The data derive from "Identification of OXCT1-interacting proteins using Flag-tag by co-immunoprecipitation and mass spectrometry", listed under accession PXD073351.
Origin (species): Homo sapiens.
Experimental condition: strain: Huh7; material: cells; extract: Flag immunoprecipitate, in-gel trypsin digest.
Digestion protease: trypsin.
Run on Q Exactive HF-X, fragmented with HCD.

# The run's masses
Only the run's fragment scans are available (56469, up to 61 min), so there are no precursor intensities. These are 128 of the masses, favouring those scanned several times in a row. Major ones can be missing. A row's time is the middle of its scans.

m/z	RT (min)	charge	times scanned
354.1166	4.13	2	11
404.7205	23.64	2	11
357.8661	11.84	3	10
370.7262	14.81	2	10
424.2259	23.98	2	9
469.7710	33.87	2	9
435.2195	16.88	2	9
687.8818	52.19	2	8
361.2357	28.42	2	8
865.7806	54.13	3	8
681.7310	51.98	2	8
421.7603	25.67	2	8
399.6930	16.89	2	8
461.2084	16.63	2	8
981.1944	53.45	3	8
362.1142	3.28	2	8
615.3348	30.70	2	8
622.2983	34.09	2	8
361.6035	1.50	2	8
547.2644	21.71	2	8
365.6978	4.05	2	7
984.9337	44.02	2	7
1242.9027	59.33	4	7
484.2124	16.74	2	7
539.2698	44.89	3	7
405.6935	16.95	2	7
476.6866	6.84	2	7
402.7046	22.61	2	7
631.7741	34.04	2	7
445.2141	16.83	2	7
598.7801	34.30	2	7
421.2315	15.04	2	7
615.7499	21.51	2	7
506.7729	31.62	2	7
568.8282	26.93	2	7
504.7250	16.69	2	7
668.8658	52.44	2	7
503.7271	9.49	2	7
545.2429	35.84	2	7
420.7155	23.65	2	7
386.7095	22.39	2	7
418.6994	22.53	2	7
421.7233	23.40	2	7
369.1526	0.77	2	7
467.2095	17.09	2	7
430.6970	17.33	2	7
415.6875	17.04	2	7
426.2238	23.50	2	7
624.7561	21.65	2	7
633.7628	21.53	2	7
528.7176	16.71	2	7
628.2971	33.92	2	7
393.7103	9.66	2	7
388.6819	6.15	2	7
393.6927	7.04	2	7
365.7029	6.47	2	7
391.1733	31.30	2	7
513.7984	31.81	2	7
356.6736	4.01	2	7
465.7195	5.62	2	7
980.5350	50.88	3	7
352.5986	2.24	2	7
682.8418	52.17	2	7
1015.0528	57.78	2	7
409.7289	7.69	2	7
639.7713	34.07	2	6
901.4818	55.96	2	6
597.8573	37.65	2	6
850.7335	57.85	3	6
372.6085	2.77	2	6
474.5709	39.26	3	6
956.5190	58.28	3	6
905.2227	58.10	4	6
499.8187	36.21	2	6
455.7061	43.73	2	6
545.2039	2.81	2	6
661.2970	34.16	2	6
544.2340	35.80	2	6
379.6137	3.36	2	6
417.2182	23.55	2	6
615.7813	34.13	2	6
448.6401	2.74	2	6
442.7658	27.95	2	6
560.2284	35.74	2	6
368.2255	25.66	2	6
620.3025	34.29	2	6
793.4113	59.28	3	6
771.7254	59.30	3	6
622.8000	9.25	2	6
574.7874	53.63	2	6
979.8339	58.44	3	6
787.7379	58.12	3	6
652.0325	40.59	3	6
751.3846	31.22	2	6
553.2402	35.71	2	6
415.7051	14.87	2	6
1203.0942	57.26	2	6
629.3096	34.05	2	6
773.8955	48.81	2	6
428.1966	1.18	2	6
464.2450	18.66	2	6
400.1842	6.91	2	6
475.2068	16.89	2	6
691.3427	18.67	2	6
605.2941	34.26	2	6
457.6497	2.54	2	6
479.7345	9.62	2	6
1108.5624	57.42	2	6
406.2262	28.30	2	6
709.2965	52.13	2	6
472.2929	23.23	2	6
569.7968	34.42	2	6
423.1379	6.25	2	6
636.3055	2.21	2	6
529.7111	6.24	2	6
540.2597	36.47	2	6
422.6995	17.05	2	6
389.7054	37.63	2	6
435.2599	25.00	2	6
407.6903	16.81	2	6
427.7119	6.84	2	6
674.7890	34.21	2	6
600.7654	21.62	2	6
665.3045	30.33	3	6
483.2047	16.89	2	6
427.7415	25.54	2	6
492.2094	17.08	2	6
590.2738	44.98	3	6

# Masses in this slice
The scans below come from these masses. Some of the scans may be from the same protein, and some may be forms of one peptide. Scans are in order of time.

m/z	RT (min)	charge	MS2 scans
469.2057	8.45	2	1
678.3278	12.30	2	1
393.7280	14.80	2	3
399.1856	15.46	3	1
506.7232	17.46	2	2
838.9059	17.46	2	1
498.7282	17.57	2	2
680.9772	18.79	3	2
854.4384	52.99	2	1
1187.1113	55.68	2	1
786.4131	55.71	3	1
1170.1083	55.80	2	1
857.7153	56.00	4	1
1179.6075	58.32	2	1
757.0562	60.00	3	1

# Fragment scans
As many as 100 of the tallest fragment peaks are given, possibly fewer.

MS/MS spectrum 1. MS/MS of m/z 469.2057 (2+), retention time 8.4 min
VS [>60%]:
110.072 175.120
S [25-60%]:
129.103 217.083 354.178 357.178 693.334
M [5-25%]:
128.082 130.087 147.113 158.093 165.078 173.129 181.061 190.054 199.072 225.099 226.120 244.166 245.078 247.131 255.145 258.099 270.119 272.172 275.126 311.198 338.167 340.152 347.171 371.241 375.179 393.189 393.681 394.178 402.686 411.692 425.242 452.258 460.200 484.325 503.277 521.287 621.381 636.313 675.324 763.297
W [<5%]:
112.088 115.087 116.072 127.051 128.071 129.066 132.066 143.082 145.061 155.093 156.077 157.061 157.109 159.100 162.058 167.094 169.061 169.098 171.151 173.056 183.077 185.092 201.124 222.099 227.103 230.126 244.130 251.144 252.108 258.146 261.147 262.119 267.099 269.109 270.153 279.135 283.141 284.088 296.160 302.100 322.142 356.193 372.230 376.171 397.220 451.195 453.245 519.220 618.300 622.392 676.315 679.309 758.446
What each peak is: immonium R-NH3 112.09 | y1-H2O 157.11 | y1-NH3 158.09 | y1 175.12 | a2 217.08 | b2 245.08 | b3-H2O 284.09 | b3 302.10 | y5-H2O^2 338.17 | y5^2 347.17 | y2-H2O 375.18 | y2 393.19 | y6-H2O^2 402.69 | y6^2 411.69 | precursor-H2O^2 460.20 | y3-H2O 503.28 | internal GDKW(+31.99) 519.22 | y3 521.29 | y4-H2O 618.30 | y4 636.31 | y5-H2O 675.32 | y5 693.33 | b6 763.30
Ranked matches: {"DEGDKW(+31.99)R": "probable, 90%"}

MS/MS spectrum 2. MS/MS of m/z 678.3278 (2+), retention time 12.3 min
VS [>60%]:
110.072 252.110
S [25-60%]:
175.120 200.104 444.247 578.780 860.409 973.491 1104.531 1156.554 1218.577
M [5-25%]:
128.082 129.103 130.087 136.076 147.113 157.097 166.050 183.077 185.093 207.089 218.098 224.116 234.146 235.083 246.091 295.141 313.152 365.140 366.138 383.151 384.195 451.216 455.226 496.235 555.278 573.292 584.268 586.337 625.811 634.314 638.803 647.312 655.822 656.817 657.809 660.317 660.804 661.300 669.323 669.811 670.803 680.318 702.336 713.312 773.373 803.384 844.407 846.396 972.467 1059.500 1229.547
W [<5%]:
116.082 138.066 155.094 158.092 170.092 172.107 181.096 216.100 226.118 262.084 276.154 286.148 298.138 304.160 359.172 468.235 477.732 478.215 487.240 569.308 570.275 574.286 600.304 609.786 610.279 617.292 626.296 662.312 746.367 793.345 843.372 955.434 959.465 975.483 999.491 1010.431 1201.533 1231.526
What each peak is: immonium H 110.07 | y1-NH3 158.09 | y1 175.12 | internal NM-CO 218.10 | a2 224.12 | b2-NH3 235.08 | internal NM 246.09 | b2 252.11 | y2-H2O 286.15 | y2 304.16 | b3-H2O 365.14 | b3 383.15 | b4 496.24 | y4-NH3 569.31 | y4 586.34 | y10^2 609.79 | b6 610.28 | precursor-NH3^2 669.81 | y5 746.37 | y6 803.38 | y7-NH3 843.37 | y7 860.41 | y8 973.49 | y9 1104.53 | y10 1218.58
Ranked matches: {"HNMLGGC(+57.02)PK(+57.02)ER": "possible, 40%"}

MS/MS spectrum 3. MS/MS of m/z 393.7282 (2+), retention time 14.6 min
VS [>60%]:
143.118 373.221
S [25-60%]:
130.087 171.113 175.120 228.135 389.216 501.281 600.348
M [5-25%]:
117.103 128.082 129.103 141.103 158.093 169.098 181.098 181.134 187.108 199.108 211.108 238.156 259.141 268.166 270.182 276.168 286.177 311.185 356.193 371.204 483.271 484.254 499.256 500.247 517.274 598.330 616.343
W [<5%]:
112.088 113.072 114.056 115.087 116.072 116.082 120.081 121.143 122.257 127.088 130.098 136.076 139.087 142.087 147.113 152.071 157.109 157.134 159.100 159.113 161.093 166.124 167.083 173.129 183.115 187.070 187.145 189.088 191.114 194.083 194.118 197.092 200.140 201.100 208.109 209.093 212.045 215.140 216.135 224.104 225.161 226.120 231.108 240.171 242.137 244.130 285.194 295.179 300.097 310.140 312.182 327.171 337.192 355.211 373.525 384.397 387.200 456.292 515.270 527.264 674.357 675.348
What each peak is: no ion series assigned
Ranked matches: unknown

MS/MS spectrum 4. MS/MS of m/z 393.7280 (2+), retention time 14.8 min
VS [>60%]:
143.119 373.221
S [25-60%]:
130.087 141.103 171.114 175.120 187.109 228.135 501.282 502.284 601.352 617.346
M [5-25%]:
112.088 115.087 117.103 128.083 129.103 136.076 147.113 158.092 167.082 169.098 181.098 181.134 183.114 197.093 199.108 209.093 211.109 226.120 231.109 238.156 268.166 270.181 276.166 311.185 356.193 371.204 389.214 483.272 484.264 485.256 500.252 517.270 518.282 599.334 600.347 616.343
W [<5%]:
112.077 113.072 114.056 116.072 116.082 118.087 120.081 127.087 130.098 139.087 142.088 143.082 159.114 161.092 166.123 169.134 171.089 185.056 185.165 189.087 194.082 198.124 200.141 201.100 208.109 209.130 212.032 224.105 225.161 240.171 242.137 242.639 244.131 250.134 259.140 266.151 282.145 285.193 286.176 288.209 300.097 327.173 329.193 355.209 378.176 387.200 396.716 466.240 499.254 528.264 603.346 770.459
What each peak is: no ion series assigned
Ranked matches: no reliable match

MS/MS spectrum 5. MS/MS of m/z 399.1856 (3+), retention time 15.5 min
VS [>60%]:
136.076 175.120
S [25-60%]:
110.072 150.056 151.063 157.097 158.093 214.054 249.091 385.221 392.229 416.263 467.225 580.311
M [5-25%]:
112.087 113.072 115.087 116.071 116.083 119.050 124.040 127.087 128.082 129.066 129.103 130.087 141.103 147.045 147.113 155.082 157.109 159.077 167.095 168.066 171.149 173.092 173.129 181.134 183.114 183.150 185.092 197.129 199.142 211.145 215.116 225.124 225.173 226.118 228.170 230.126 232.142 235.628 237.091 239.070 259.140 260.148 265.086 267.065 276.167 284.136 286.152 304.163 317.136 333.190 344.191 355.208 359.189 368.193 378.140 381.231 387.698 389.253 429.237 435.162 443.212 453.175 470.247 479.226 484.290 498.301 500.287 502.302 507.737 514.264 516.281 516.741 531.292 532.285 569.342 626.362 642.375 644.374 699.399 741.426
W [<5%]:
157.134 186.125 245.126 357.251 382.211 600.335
What each peak is: immonium H 110.07 | immonium R-NH3 112.09 | immonium Y 136.08 | y1-H2O 157.11 | y1-NH3 158.09 | y1 175.12 | y2-H2O 286.15 | y2 304.16 | y5^2 387.70 | internal EEH(+57.02)-H2O 435.16 | y6-H2O^2 443.21 | internal EEH(+57.02) 453.18 | y3 467.23 | y7-H2O^2 507.74 | y7^2 516.74 | y4 580.31
Ranked matches: {"YEEH(+57.02)LYER": "possible, 45%", "YEE(+57.02)HLYER": "unlikely, 15%", "YE(+57.02)EHLYER": "unlikely, 15%"}
The site of the modification is ambiguous.

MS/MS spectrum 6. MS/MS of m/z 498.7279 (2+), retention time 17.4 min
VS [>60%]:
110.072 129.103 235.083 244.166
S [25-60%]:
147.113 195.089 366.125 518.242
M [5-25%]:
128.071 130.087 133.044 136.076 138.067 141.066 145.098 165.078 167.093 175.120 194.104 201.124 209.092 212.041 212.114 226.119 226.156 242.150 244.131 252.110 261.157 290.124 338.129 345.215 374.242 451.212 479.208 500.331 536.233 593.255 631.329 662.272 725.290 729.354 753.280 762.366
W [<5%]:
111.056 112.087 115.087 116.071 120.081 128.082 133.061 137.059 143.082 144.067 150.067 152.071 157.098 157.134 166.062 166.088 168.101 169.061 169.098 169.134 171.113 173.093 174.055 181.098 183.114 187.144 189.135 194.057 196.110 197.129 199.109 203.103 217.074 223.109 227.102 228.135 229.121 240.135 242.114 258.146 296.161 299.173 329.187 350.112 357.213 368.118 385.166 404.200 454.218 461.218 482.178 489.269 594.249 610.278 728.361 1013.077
What each peak is: immonium H 110.07 | y1-H2O 129.10 | y1-NH3 130.09 | immonium C(cam) 133.04 | y1 147.11 | internal LG 171.11 | b2-H2O 217.07 | y2-H2O 226.16 | internal LGG 228.14 | b2 235.08 | y2 244.17 | a3 338.13 | b3 366.13 | y3 404.20 | a4 451.21 | y4 461.22 | b4 479.21 | y5 518.24 | b5 536.23 | b6 593.26 | y6 631.33 | a7 725.29 | b7 753.28 | y7 762.37
Ranked matches: {"HN(-17.03)MLGGC(+57.02)PK": "likely, 75%"}

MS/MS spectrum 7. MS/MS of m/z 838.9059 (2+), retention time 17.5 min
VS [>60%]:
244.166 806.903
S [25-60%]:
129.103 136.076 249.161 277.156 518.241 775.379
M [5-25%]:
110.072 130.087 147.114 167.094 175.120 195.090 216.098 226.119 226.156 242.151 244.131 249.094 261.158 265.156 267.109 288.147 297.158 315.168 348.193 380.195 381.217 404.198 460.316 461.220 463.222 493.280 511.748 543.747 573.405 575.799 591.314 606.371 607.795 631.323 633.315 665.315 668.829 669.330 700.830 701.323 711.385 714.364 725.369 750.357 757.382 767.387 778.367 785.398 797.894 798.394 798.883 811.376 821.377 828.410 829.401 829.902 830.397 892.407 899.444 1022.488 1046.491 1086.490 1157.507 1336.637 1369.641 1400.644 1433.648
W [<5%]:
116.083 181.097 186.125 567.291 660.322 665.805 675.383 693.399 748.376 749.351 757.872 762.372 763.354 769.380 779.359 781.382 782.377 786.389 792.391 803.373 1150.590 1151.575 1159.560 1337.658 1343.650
What each peak is: immonium H 110.07 | y1-H2O 129.10 | y1-NH3 130.09 | immonium Y 136.08 | y1 147.11 | y2-H2O 226.16 | internal DK 244.13 | y2 244.17 | a2 249.16 | b2 277.16 | internal ADK 315.17 | b3 348.19 | y3 404.20 | y4 461.22 | b4 463.22 | y9-CH4SO^2 511.75 | y5 518.24 | y9^2 543.75 | y10-CH4SO^2 575.80 | b5 591.31 | y10^2 607.80 | y6 631.32 | y11^2 665.32 | y12-CH4SO^2 668.83 | y12-CH4SO^2 13C 669.33 | y12^2 700.83 | y7-CH4SO 714.36 | y13-H2O^2 748.38 | b6-H2O 767.39 | y7 778.37 | b6 785.40 | precursor-CH4SO^2 806.90 | y8-CH4SO 828.41 | precursor-H2O^2 829.90 | precursor-NH3^2 830.40 | y8 892.41 | b7 899.44 | y9-CH4SO 1022.49 | b8 1046.49 | y9 1086.49 | y10-CH4SO 1150.59 | b9 1159.56 | b12-CH4SO 1369.64 | y12 1400.64 | b12 1433.65
Ranked matches: {"YIADKH(+57.02)NM(+15.99)LGGC(+57.02)PK": "likely, 75%"}

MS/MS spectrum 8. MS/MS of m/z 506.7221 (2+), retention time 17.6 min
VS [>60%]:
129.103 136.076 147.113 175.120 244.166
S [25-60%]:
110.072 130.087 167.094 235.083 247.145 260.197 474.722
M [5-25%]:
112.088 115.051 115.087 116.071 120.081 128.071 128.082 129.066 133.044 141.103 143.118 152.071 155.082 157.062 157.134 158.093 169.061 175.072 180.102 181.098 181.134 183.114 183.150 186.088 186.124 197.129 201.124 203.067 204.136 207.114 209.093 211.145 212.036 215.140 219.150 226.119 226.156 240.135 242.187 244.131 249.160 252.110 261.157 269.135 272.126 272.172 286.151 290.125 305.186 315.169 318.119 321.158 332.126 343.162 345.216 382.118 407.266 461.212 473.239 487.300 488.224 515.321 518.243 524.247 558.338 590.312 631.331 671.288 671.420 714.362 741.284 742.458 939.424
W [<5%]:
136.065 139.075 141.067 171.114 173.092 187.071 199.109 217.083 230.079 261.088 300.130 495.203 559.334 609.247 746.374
What each peak is: immonium H 110.07 | y1-H2O 129.10 | y1-NH3 130.09 | immonium C(cam) 133.04 | y1 147.11 | y2-H2O 226.16 | b2 235.08 | y2 244.17 | b3-CH4SO 318.12 | b3 382.12 | precursor-CH4SO^2 474.72 | b5-CH4SO 488.22 | b4 495.20 | y5 518.24 | b6 609.25 | y6 631.33 | y7-CH4SO 714.36
Ranked matches: {"HN(-17.03)M(+15.99)LGGC(+57.02)PK": "likely, 75%"}

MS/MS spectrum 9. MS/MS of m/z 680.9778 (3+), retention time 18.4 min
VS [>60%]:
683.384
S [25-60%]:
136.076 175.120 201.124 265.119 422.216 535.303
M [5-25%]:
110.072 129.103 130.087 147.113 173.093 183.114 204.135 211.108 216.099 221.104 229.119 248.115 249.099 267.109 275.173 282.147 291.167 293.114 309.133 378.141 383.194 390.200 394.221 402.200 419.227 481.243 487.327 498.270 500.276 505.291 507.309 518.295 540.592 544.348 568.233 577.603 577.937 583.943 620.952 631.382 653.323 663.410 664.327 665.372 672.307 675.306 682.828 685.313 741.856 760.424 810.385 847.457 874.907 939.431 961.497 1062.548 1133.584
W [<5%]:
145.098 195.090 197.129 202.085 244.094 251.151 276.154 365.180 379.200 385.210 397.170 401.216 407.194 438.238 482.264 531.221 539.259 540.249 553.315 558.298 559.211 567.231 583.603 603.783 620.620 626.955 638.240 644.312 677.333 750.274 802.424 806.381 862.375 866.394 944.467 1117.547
What each peak is: immonium H 110.07 | immonium Y 136.08 | y1 175.12 | a2 265.12 | b2 293.11 | y3 505.29 | a4 531.22 | y8^2 539.26 | y12^3 540.59 | b4 559.21 | y13^3 583.60 | y13^3 13C 583.94 | y9^2 603.78 | b5 672.31 | precursor-NH3^3 675.31 | y5 677.33 | y10^2 685.31 | y11^2 741.86 | y6 806.38 | y12^2 810.39 | y13-NH3^2 866.39 | y13^2 874.91 | y14^2 939.43
Ranked matches: {"YEEHLYERDEGDKW(+15.99)R": "likely, 75%"}

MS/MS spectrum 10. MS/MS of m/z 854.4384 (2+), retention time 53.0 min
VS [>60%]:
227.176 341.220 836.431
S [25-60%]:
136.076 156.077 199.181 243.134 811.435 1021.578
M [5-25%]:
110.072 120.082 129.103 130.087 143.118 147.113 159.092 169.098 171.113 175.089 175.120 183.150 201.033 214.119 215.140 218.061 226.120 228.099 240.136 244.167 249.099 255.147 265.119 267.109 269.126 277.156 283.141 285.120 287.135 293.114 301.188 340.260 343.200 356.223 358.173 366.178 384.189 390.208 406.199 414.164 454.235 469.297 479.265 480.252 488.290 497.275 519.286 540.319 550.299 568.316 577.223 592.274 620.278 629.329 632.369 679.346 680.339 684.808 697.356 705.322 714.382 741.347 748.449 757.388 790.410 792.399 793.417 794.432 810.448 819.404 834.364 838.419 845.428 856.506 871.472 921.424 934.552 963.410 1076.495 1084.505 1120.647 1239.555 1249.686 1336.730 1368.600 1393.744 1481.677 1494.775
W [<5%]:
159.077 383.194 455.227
What each peak is: immonium H 110.07 | immonium Y 136.08 | y1 156.08 | a2 199.18 | b2 227.18 | y2-H2O 267.11 | y2 285.12 | b3 340.26 | internal LEY 406.20 | y3 414.16 | internal LLEY 519.29 | y4 577.22 | y9^2 620.28 | b5 632.37 | y10^2 684.81 | y5 705.32 | y11^2 741.35 | y6 834.36 | precursor-H2O^2 845.43 | y7 963.41 | y8 1076.50 | y9 1239.56 | y10 1368.60 | y11 1481.68
Ranked matches: {"LLLEYLEEKYEEH": "probable, 90%"}

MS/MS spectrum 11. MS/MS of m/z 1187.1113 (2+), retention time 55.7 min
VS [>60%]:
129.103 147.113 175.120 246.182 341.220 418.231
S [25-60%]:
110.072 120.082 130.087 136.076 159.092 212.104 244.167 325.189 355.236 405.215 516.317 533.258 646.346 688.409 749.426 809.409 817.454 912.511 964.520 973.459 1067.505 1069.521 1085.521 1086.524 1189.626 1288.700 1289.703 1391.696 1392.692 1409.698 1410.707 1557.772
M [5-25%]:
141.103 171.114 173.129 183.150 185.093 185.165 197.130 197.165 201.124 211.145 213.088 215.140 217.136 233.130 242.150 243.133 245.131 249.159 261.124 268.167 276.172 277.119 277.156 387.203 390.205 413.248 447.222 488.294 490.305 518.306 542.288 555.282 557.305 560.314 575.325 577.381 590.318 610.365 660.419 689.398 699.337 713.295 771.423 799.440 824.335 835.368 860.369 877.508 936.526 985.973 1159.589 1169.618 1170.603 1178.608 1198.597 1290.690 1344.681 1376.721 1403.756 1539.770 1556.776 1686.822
What each peak is: immonium F 120.08 | y1-H2O 129.10 | y1-NH3 130.09 | immonium Y 136.08 | y1 147.11 | y2 246.18 | b2 276.17 | internal PNL 325.19 | b3-H2O 387.20 | internal FEL 390.21 | b3 405.22 | y4 418.23 | a4 490.31 | b4 518.31 | y5 533.26 | b5-H2O 557.31 | b5 575.33 | y6 646.35 | b6 688.41 | b7-H2O 799.44 | y7 809.41 | b7 817.45 | a8 936.53 | b8 964.52 | y9-H2O 1067.51 | y9 1085.52 | y9 13C 1086.52 | precursor-NH3^2 1178.61 | y10 1198.60 | b11 1288.70 | b11 13C 1289.70 | y12-H2O 1391.70 | y12-NH3 1392.69 | y12 1409.70 | y12 13C 1410.71 | y13-NH3 1539.77 | y13 1556.78
Ranked matches: {"KFELGLEFPNLP(+15.99)YYIDGDVK": "likely, 75%"}

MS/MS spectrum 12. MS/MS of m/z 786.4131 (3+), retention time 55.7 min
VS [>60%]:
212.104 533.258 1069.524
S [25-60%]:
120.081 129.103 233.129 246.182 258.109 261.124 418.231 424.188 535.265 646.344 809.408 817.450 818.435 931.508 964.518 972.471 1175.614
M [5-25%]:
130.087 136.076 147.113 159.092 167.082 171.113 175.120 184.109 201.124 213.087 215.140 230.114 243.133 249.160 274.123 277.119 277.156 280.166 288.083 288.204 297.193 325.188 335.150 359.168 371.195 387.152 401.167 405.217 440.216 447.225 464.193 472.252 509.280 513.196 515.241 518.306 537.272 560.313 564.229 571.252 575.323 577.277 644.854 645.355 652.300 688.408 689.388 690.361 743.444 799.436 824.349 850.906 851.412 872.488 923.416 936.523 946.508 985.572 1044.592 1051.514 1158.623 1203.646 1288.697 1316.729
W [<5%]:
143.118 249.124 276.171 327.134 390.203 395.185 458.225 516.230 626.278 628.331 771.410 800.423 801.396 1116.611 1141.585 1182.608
What each peak is: immonium F 120.08 | y1-H2O 129.10 | y1-NH3 130.09 | immonium Y 136.08 | internal LG-CO 143.12 | y1 147.11 | internal LG 171.11 | internal PN-CO 184.11 | internal PN 212.10 | internal EL-CO 215.14 | internal PY-CO 233.13 | internal EL 243.13 | y2 246.18 | internal FE-CO 249.12 | internal YI-CO 249.16 | internal PY 261.12 | b2 276.17 | internal FE 277.12 | internal YI 277.16 | internal DGD 288.08 | internal PNL 325.19 | internal YY 327.13 | internal DGDV 387.15 | internal FEL 390.20 | internal IDGD 401.17 | b3 405.22 | y4 418.23 | internal PYY 424.19 | internal FELG 447.23 | y5-NH3 516.23 | y5 533.26 | y9^2 535.27 | internal LPYY 537.27 | b5 575.32 | y6-H2O 628.33 | b11^2 644.85 | b11^2 13C 645.36 | y6 646.34 | internal PYYID 652.30 | b6 688.41 | b7-H2O 799.44 | b7-NH3 800.42 | y7 809.41 | b7 817.45 | a8 936.52 | b8-H2O 946.51 | b8 964.52 | y8 972.47 | y9-H2O 1051.51 | y9 1069.52 | b10 1175.61 | y10 1182.61 | b11 1288.70
Ranked matches: {"KFELGLEFPNLPYYIDGDVK": "confident, 99%"}

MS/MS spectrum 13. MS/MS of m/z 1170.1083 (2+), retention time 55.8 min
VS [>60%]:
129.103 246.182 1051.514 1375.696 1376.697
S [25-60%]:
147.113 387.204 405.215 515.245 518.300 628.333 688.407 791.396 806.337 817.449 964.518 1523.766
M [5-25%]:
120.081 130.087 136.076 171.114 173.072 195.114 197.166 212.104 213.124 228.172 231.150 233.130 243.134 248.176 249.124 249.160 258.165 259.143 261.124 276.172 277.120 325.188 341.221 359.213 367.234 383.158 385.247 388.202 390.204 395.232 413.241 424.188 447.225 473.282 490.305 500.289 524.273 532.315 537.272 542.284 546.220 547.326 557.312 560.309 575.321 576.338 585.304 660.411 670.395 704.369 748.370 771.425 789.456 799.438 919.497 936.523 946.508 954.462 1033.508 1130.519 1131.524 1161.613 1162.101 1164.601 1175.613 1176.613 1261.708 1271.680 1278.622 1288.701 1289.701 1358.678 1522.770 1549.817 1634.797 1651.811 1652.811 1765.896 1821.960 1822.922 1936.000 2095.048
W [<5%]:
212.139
Relative to scan 12, the neutral mass is about 18.02 Da lighter. The peaks in common include scan 12's b5, b6, b7, b8, b10, b11, y1 and y2. Moved by the same mass: scan 12's y5 to 515.25, y6 to 628.33, y7 to 791.40, y8 to 954.46, y9 to 1051.51.
What each peak is: immonium F 120.08 | y1-H2O 129.10 | y1-NH3 130.09 | immonium Y 136.08 | y1 147.11 | internal LG 171.11 | internal PN 212.10 | y2-H2O 228.17 | internal PY-CO 233.13 | internal EL 243.13 | y2 246.18 | a2 248.18 | internal FE-CO 249.12 | b2-NH3 259.14 | internal PY 261.12 | b2 276.17 | internal FE 277.12 | y3-H2O 325.19 | internal IDGD(-18.01) 383.16 | b3-H2O 387.20 | internal FEL 390.20 | b3 405.22 | internal ELGL 413.24 | internal PYY 424.19 | internal FELG 447.23 | a4 490.31 | b4-H2O 500.29 | y5 515.25 | b4 518.30 | internal LPYY 537.27 | a5 547.33 | b5-H2O 557.31 | b5 575.32 | internal PNLPY 585.30 | y6 628.33 | a6 660.41 | b6-H2O 670.40 | b6 688.41 | internal PNLPYY 748.37 | a7 789.46 | y7 791.40 | b7-H2O 799.44 | b7 817.45 | a8 936.52 | b8-H2O 946.51 | y8 954.46 | b8 964.52 | y9-H2O 1033.51 | y9 1051.51 | y10 1164.60 | b10 1175.61 | b10 13C 1176.61 | b11-NH3 1271.68 | b11 1288.70 | b11 13C 1289.70 | y12-NH3 1358.68 | y12 1375.70 | y12 13C 1376.70 | y13 1522.77 | y13 13C 1523.77 | y14 1651.81
Ranked matches: {"KFELGLEFPNLPYYIDGD(-18.01)VK": "possible, 55%", "KFELGLEFPNLPYYID(-18.01)GDVK": "unlikely, 30%"}
The site of the modification is ambiguous.

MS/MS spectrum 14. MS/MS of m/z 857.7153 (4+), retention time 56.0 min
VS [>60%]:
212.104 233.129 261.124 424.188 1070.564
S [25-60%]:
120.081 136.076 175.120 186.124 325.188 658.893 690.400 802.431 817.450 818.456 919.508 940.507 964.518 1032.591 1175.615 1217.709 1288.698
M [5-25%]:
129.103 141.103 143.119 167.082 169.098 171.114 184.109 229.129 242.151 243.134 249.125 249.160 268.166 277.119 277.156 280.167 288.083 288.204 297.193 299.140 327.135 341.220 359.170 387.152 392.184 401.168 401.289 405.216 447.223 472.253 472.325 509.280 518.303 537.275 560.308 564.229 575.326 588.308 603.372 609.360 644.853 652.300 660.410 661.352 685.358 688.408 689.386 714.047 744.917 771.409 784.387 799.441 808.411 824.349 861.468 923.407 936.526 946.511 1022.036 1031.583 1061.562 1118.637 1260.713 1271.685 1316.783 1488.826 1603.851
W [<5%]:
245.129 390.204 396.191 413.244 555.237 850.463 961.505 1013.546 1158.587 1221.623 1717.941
Relative to scan 12, the neutral mass is about 1070.61 Da heavier. Recurring here: scan 12's b3, b5, b6, b7, b8, b10, b11 and b11^2. Shifted by that mass, divided by the ion's charge: scan 12's y1 to 1217.71 (y10 here), y2 to 1316.78 (y11 here), y4 to 1488.83 (y13 here), y5 to 1603.85 (y14 here), y9^2 to 1070.56 (y18^2 here).
What each peak is: immonium F 120.08 | immonium Y 136.08 | internal LG-CO 143.12 | internal LG 171.11 | y1 175.12 | internal PN-CO 184.11 | internal PN 212.10 | internal PY-CO 233.13 | internal EL 243.13 | internal FP 245.13 | internal FE-CO 249.13 | internal YI-CO 249.16 | internal PY 261.12 | internal FE 277.12 | internal YI 277.16 | internal DGD 288.08 | y2 288.20 | internal YY-CO 299.14 | internal PNL 325.19 | internal YY 327.14 | internal FPN 359.17 | internal DGDV 387.15 | internal FEL 390.20 | internal YID 392.18 | internal IDGD 401.17 | y3 401.29 | b3 405.22 | internal ELGL 413.24 | internal PYY 424.19 | internal FELG 447.22 | y4 472.33 | b4 518.30 | internal LPYY 537.28 | b5 575.33 | b10^2 588.31 | y5 603.37 | y10^2 609.36 | b11^2 644.85 | internal PYYID 652.30 | y11^2 658.89 | a6 660.41 | b6 688.41 | y6 690.40 | y18^3 714.05 | y13^2 744.92 | b7-H2O 799.44 | y14^2 802.43 | b7 817.45 | y7 818.46 | y15-NH3^2 850.46 | y8 919.51 | a8 936.53 | y16^2 940.51 | b8-H2O 946.51 | b8 964.52 | y17^2 1022.04 | y9 1032.59 | b9 1061.56 | y18^2 1070.56 | b10-NH3 1158.59 | b10 1175.62 | y10 1217.71 | a11 1260.71 | b11-NH3 1271.69 | b11 1288.70 | y11 1316.78 | y13 1488.83 | y14 1603.85
Ranked matches: {"KFELGLEFPNLPYYIDGDVK(+57.02)LTQSMAIIR": "probable, 90%"}

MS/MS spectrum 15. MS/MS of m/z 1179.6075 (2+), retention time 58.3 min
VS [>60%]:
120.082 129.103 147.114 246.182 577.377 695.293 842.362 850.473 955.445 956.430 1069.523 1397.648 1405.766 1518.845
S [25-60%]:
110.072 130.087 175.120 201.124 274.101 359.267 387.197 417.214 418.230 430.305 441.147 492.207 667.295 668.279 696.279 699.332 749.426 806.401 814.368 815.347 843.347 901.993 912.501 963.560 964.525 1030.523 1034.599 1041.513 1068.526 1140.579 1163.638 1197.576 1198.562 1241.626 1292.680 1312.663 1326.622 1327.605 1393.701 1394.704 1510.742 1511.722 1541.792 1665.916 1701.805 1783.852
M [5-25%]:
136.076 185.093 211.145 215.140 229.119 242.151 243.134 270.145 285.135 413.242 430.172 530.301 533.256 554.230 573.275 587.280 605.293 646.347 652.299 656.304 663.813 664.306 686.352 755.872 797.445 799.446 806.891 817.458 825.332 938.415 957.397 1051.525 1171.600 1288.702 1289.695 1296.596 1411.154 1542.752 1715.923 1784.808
What each peak is: immonium F 120.08 | y1-H2O 129.10 | y1-NH3 130.09 | immonium Y 136.08 | y1 147.11 | y2 246.18 | b3-H2O 387.20 | internal ELGL 413.24 | y4 418.23 | y5 533.26 | y6 646.35 | internal PYYID 652.30 | b7-H2O 799.45 | b7 817.46 | y8-NH3 955.45 | b8 964.53 | y18^2 1041.51 | y9-H2O 1051.53 | y9 1069.52 | b11 1288.70 | b11 13C 1289.70 | y12 1393.70 | y12 13C 1394.70
Ranked matches: {"KFELGLEFPNLPYYIDGDVK isolated at M+1": "possible, 60%", "KFELGLEFPN(+0.98)LPYYIDGDVK": "unlikely, 30%"}
Either deamidation, or the instrument picked a heavier isotope.

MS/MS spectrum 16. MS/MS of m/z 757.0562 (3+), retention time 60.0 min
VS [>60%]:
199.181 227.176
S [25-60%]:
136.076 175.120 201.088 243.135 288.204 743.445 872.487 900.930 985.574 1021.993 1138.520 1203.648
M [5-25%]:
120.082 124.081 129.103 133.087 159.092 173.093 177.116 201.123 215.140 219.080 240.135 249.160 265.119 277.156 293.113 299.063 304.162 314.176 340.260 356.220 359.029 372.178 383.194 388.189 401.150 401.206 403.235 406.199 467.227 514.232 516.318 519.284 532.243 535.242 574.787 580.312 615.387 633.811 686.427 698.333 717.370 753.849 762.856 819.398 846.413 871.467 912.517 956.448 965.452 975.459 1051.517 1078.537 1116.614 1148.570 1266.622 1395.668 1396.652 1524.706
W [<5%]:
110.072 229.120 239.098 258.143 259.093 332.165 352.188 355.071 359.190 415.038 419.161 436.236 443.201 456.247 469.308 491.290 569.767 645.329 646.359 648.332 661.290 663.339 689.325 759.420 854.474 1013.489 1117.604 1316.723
Against scan 10, the neutral mass is about 561.28 Da heavier. Recurring here: scan 10's b2 and b3. Shifted by that mass: scan 10's y1 to 717.37 (y5 here), y2 to 846.41 (y6 here), y3 to 975.46 (y7 here), y4 to 1138.52 (y8 here), y5 to 1266.62 (y9 here).
What each peak is: immonium H 110.07 | immonium Y 136.08 | y1 175.12 | a2 199.18 | internal LE-CO 215.14 | b2 227.18 | internal LE 243.14 | internal YL-CO 249.16 | internal EE 259.09 | internal EY-CO 265.12 | internal YL 277.16 | internal EY 293.11 | y2 304.16 | b3 340.26 | internal LLE 356.22 | y5^2 359.19 | internal LEE 372.18 | internal LEY-H2O 388.19 | internal LEY 406.20 | y3 467.23 | b4 469.31 | internal LLEY 519.28 | internal EYLE 535.24 | y8^2 569.77 | y4 580.31 | y9^2 633.81 | y10-H2O^2 689.33 | y10^2 698.33 | y5 717.37 | y11-H2O^2 753.85 | y11^2 762.86 | y12^2 819.40 | y6 846.41 | y13^2 900.93 | y14-H2O^2 956.45 | y14^2 965.45 | y7 975.46 | y15-NH3^2 1013.49 | y15^2 1021.99 | y16^2 1078.54 | y8 1138.52 | y9 1266.62 | y10 1395.67 | y11 1524.71
Ranked matches: {"LLLEYLEEKYEEHLYER": "confident, 99%"}

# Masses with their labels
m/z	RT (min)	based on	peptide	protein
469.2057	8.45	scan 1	DEGDKW(+31.99)R	Glutathione S-transferase class-mu 26 kDa isozyme (P08515)
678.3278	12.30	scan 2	HNMLGGC(+57.02)PK(+57.02)ER (only a guess)	Glutathione S-transferase class-mu 26 kDa isozyme (P08515), if the peptide is right
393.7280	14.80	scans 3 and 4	not assigned	-
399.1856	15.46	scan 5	YEEH(+57.02)LYER (only a guess)	Glutathione S-transferase class-mu 26 kDa isozyme (P08515), if the peptide is right
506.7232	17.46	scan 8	HN(-17.03)M(+15.99)LGGC(+57.02)PK (uncertain)	Glutathione S-transferase class-mu 26 kDa isozyme (P08515), if the peptide is right
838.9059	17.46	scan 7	YIADKH(+57.02)NM(+15.99)LGGC(+57.02)PK (uncertain)	Glutathione S-transferase class-mu 26 kDa isozyme (P08515), if the peptide is right
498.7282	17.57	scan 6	HN(-17.03)MLGGC(+57.02)PK (uncertain)	Glutathione S-transferase class-mu 26 kDa isozyme (P08515), if the peptide is right
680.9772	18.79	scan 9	YEEHLYERDEGDKW(+15.99)R (uncertain)	Glutathione S-transferase class-mu 26 kDa isozyme (P08515), if the peptide is right
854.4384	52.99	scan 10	LLLEYLEEKYEEH	Glutathione S-transferase class-mu 26 kDa isozyme (P08515)
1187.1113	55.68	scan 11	KFELGLEFPNLP(+15.99)YYIDGDVK (uncertain)	Glutathione S-transferase class-mu 26 kDa isozyme (P08515), if the peptide is right
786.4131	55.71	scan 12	KFELGLEFPNLPYYIDGDVK	Glutathione S-transferase class-mu 26 kDa isozyme (P08515)
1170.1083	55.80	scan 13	KFELGLEFPNLPYYIDGD(-18.01)VK (site uncertain)	Glutathione S-transferase class-mu 26 kDa isozyme (P08515)
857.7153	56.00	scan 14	KFELGLEFPNLPYYIDGDVK(+57.02)LTQSMAIIR	Glutathione S-transferase class-mu 26 kDa isozyme (P08515)
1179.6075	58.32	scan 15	KFELGLEFPNLPYYIDGDVK isolated at M+1 (uncertain)	Glutathione S-transferase class-mu 26 kDa isozyme (P08515)
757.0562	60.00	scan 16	LLLEYLEEKYEEHLYER	Glutathione S-transferase class-mu 26 kDa isozyme (P08515)

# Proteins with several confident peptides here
- Scans 1, 10, 12, 13, 14, 15 and 16: 5 peptides of Glutathione S-transferase class-mu 26 kDa isozyme (P08515, Schistosoma japonicum). These scans cover residues 19-42 and 45-73 of its 218 residues. Scans 2, 5, 6, 7, 8, 9 and 11 may belong here too.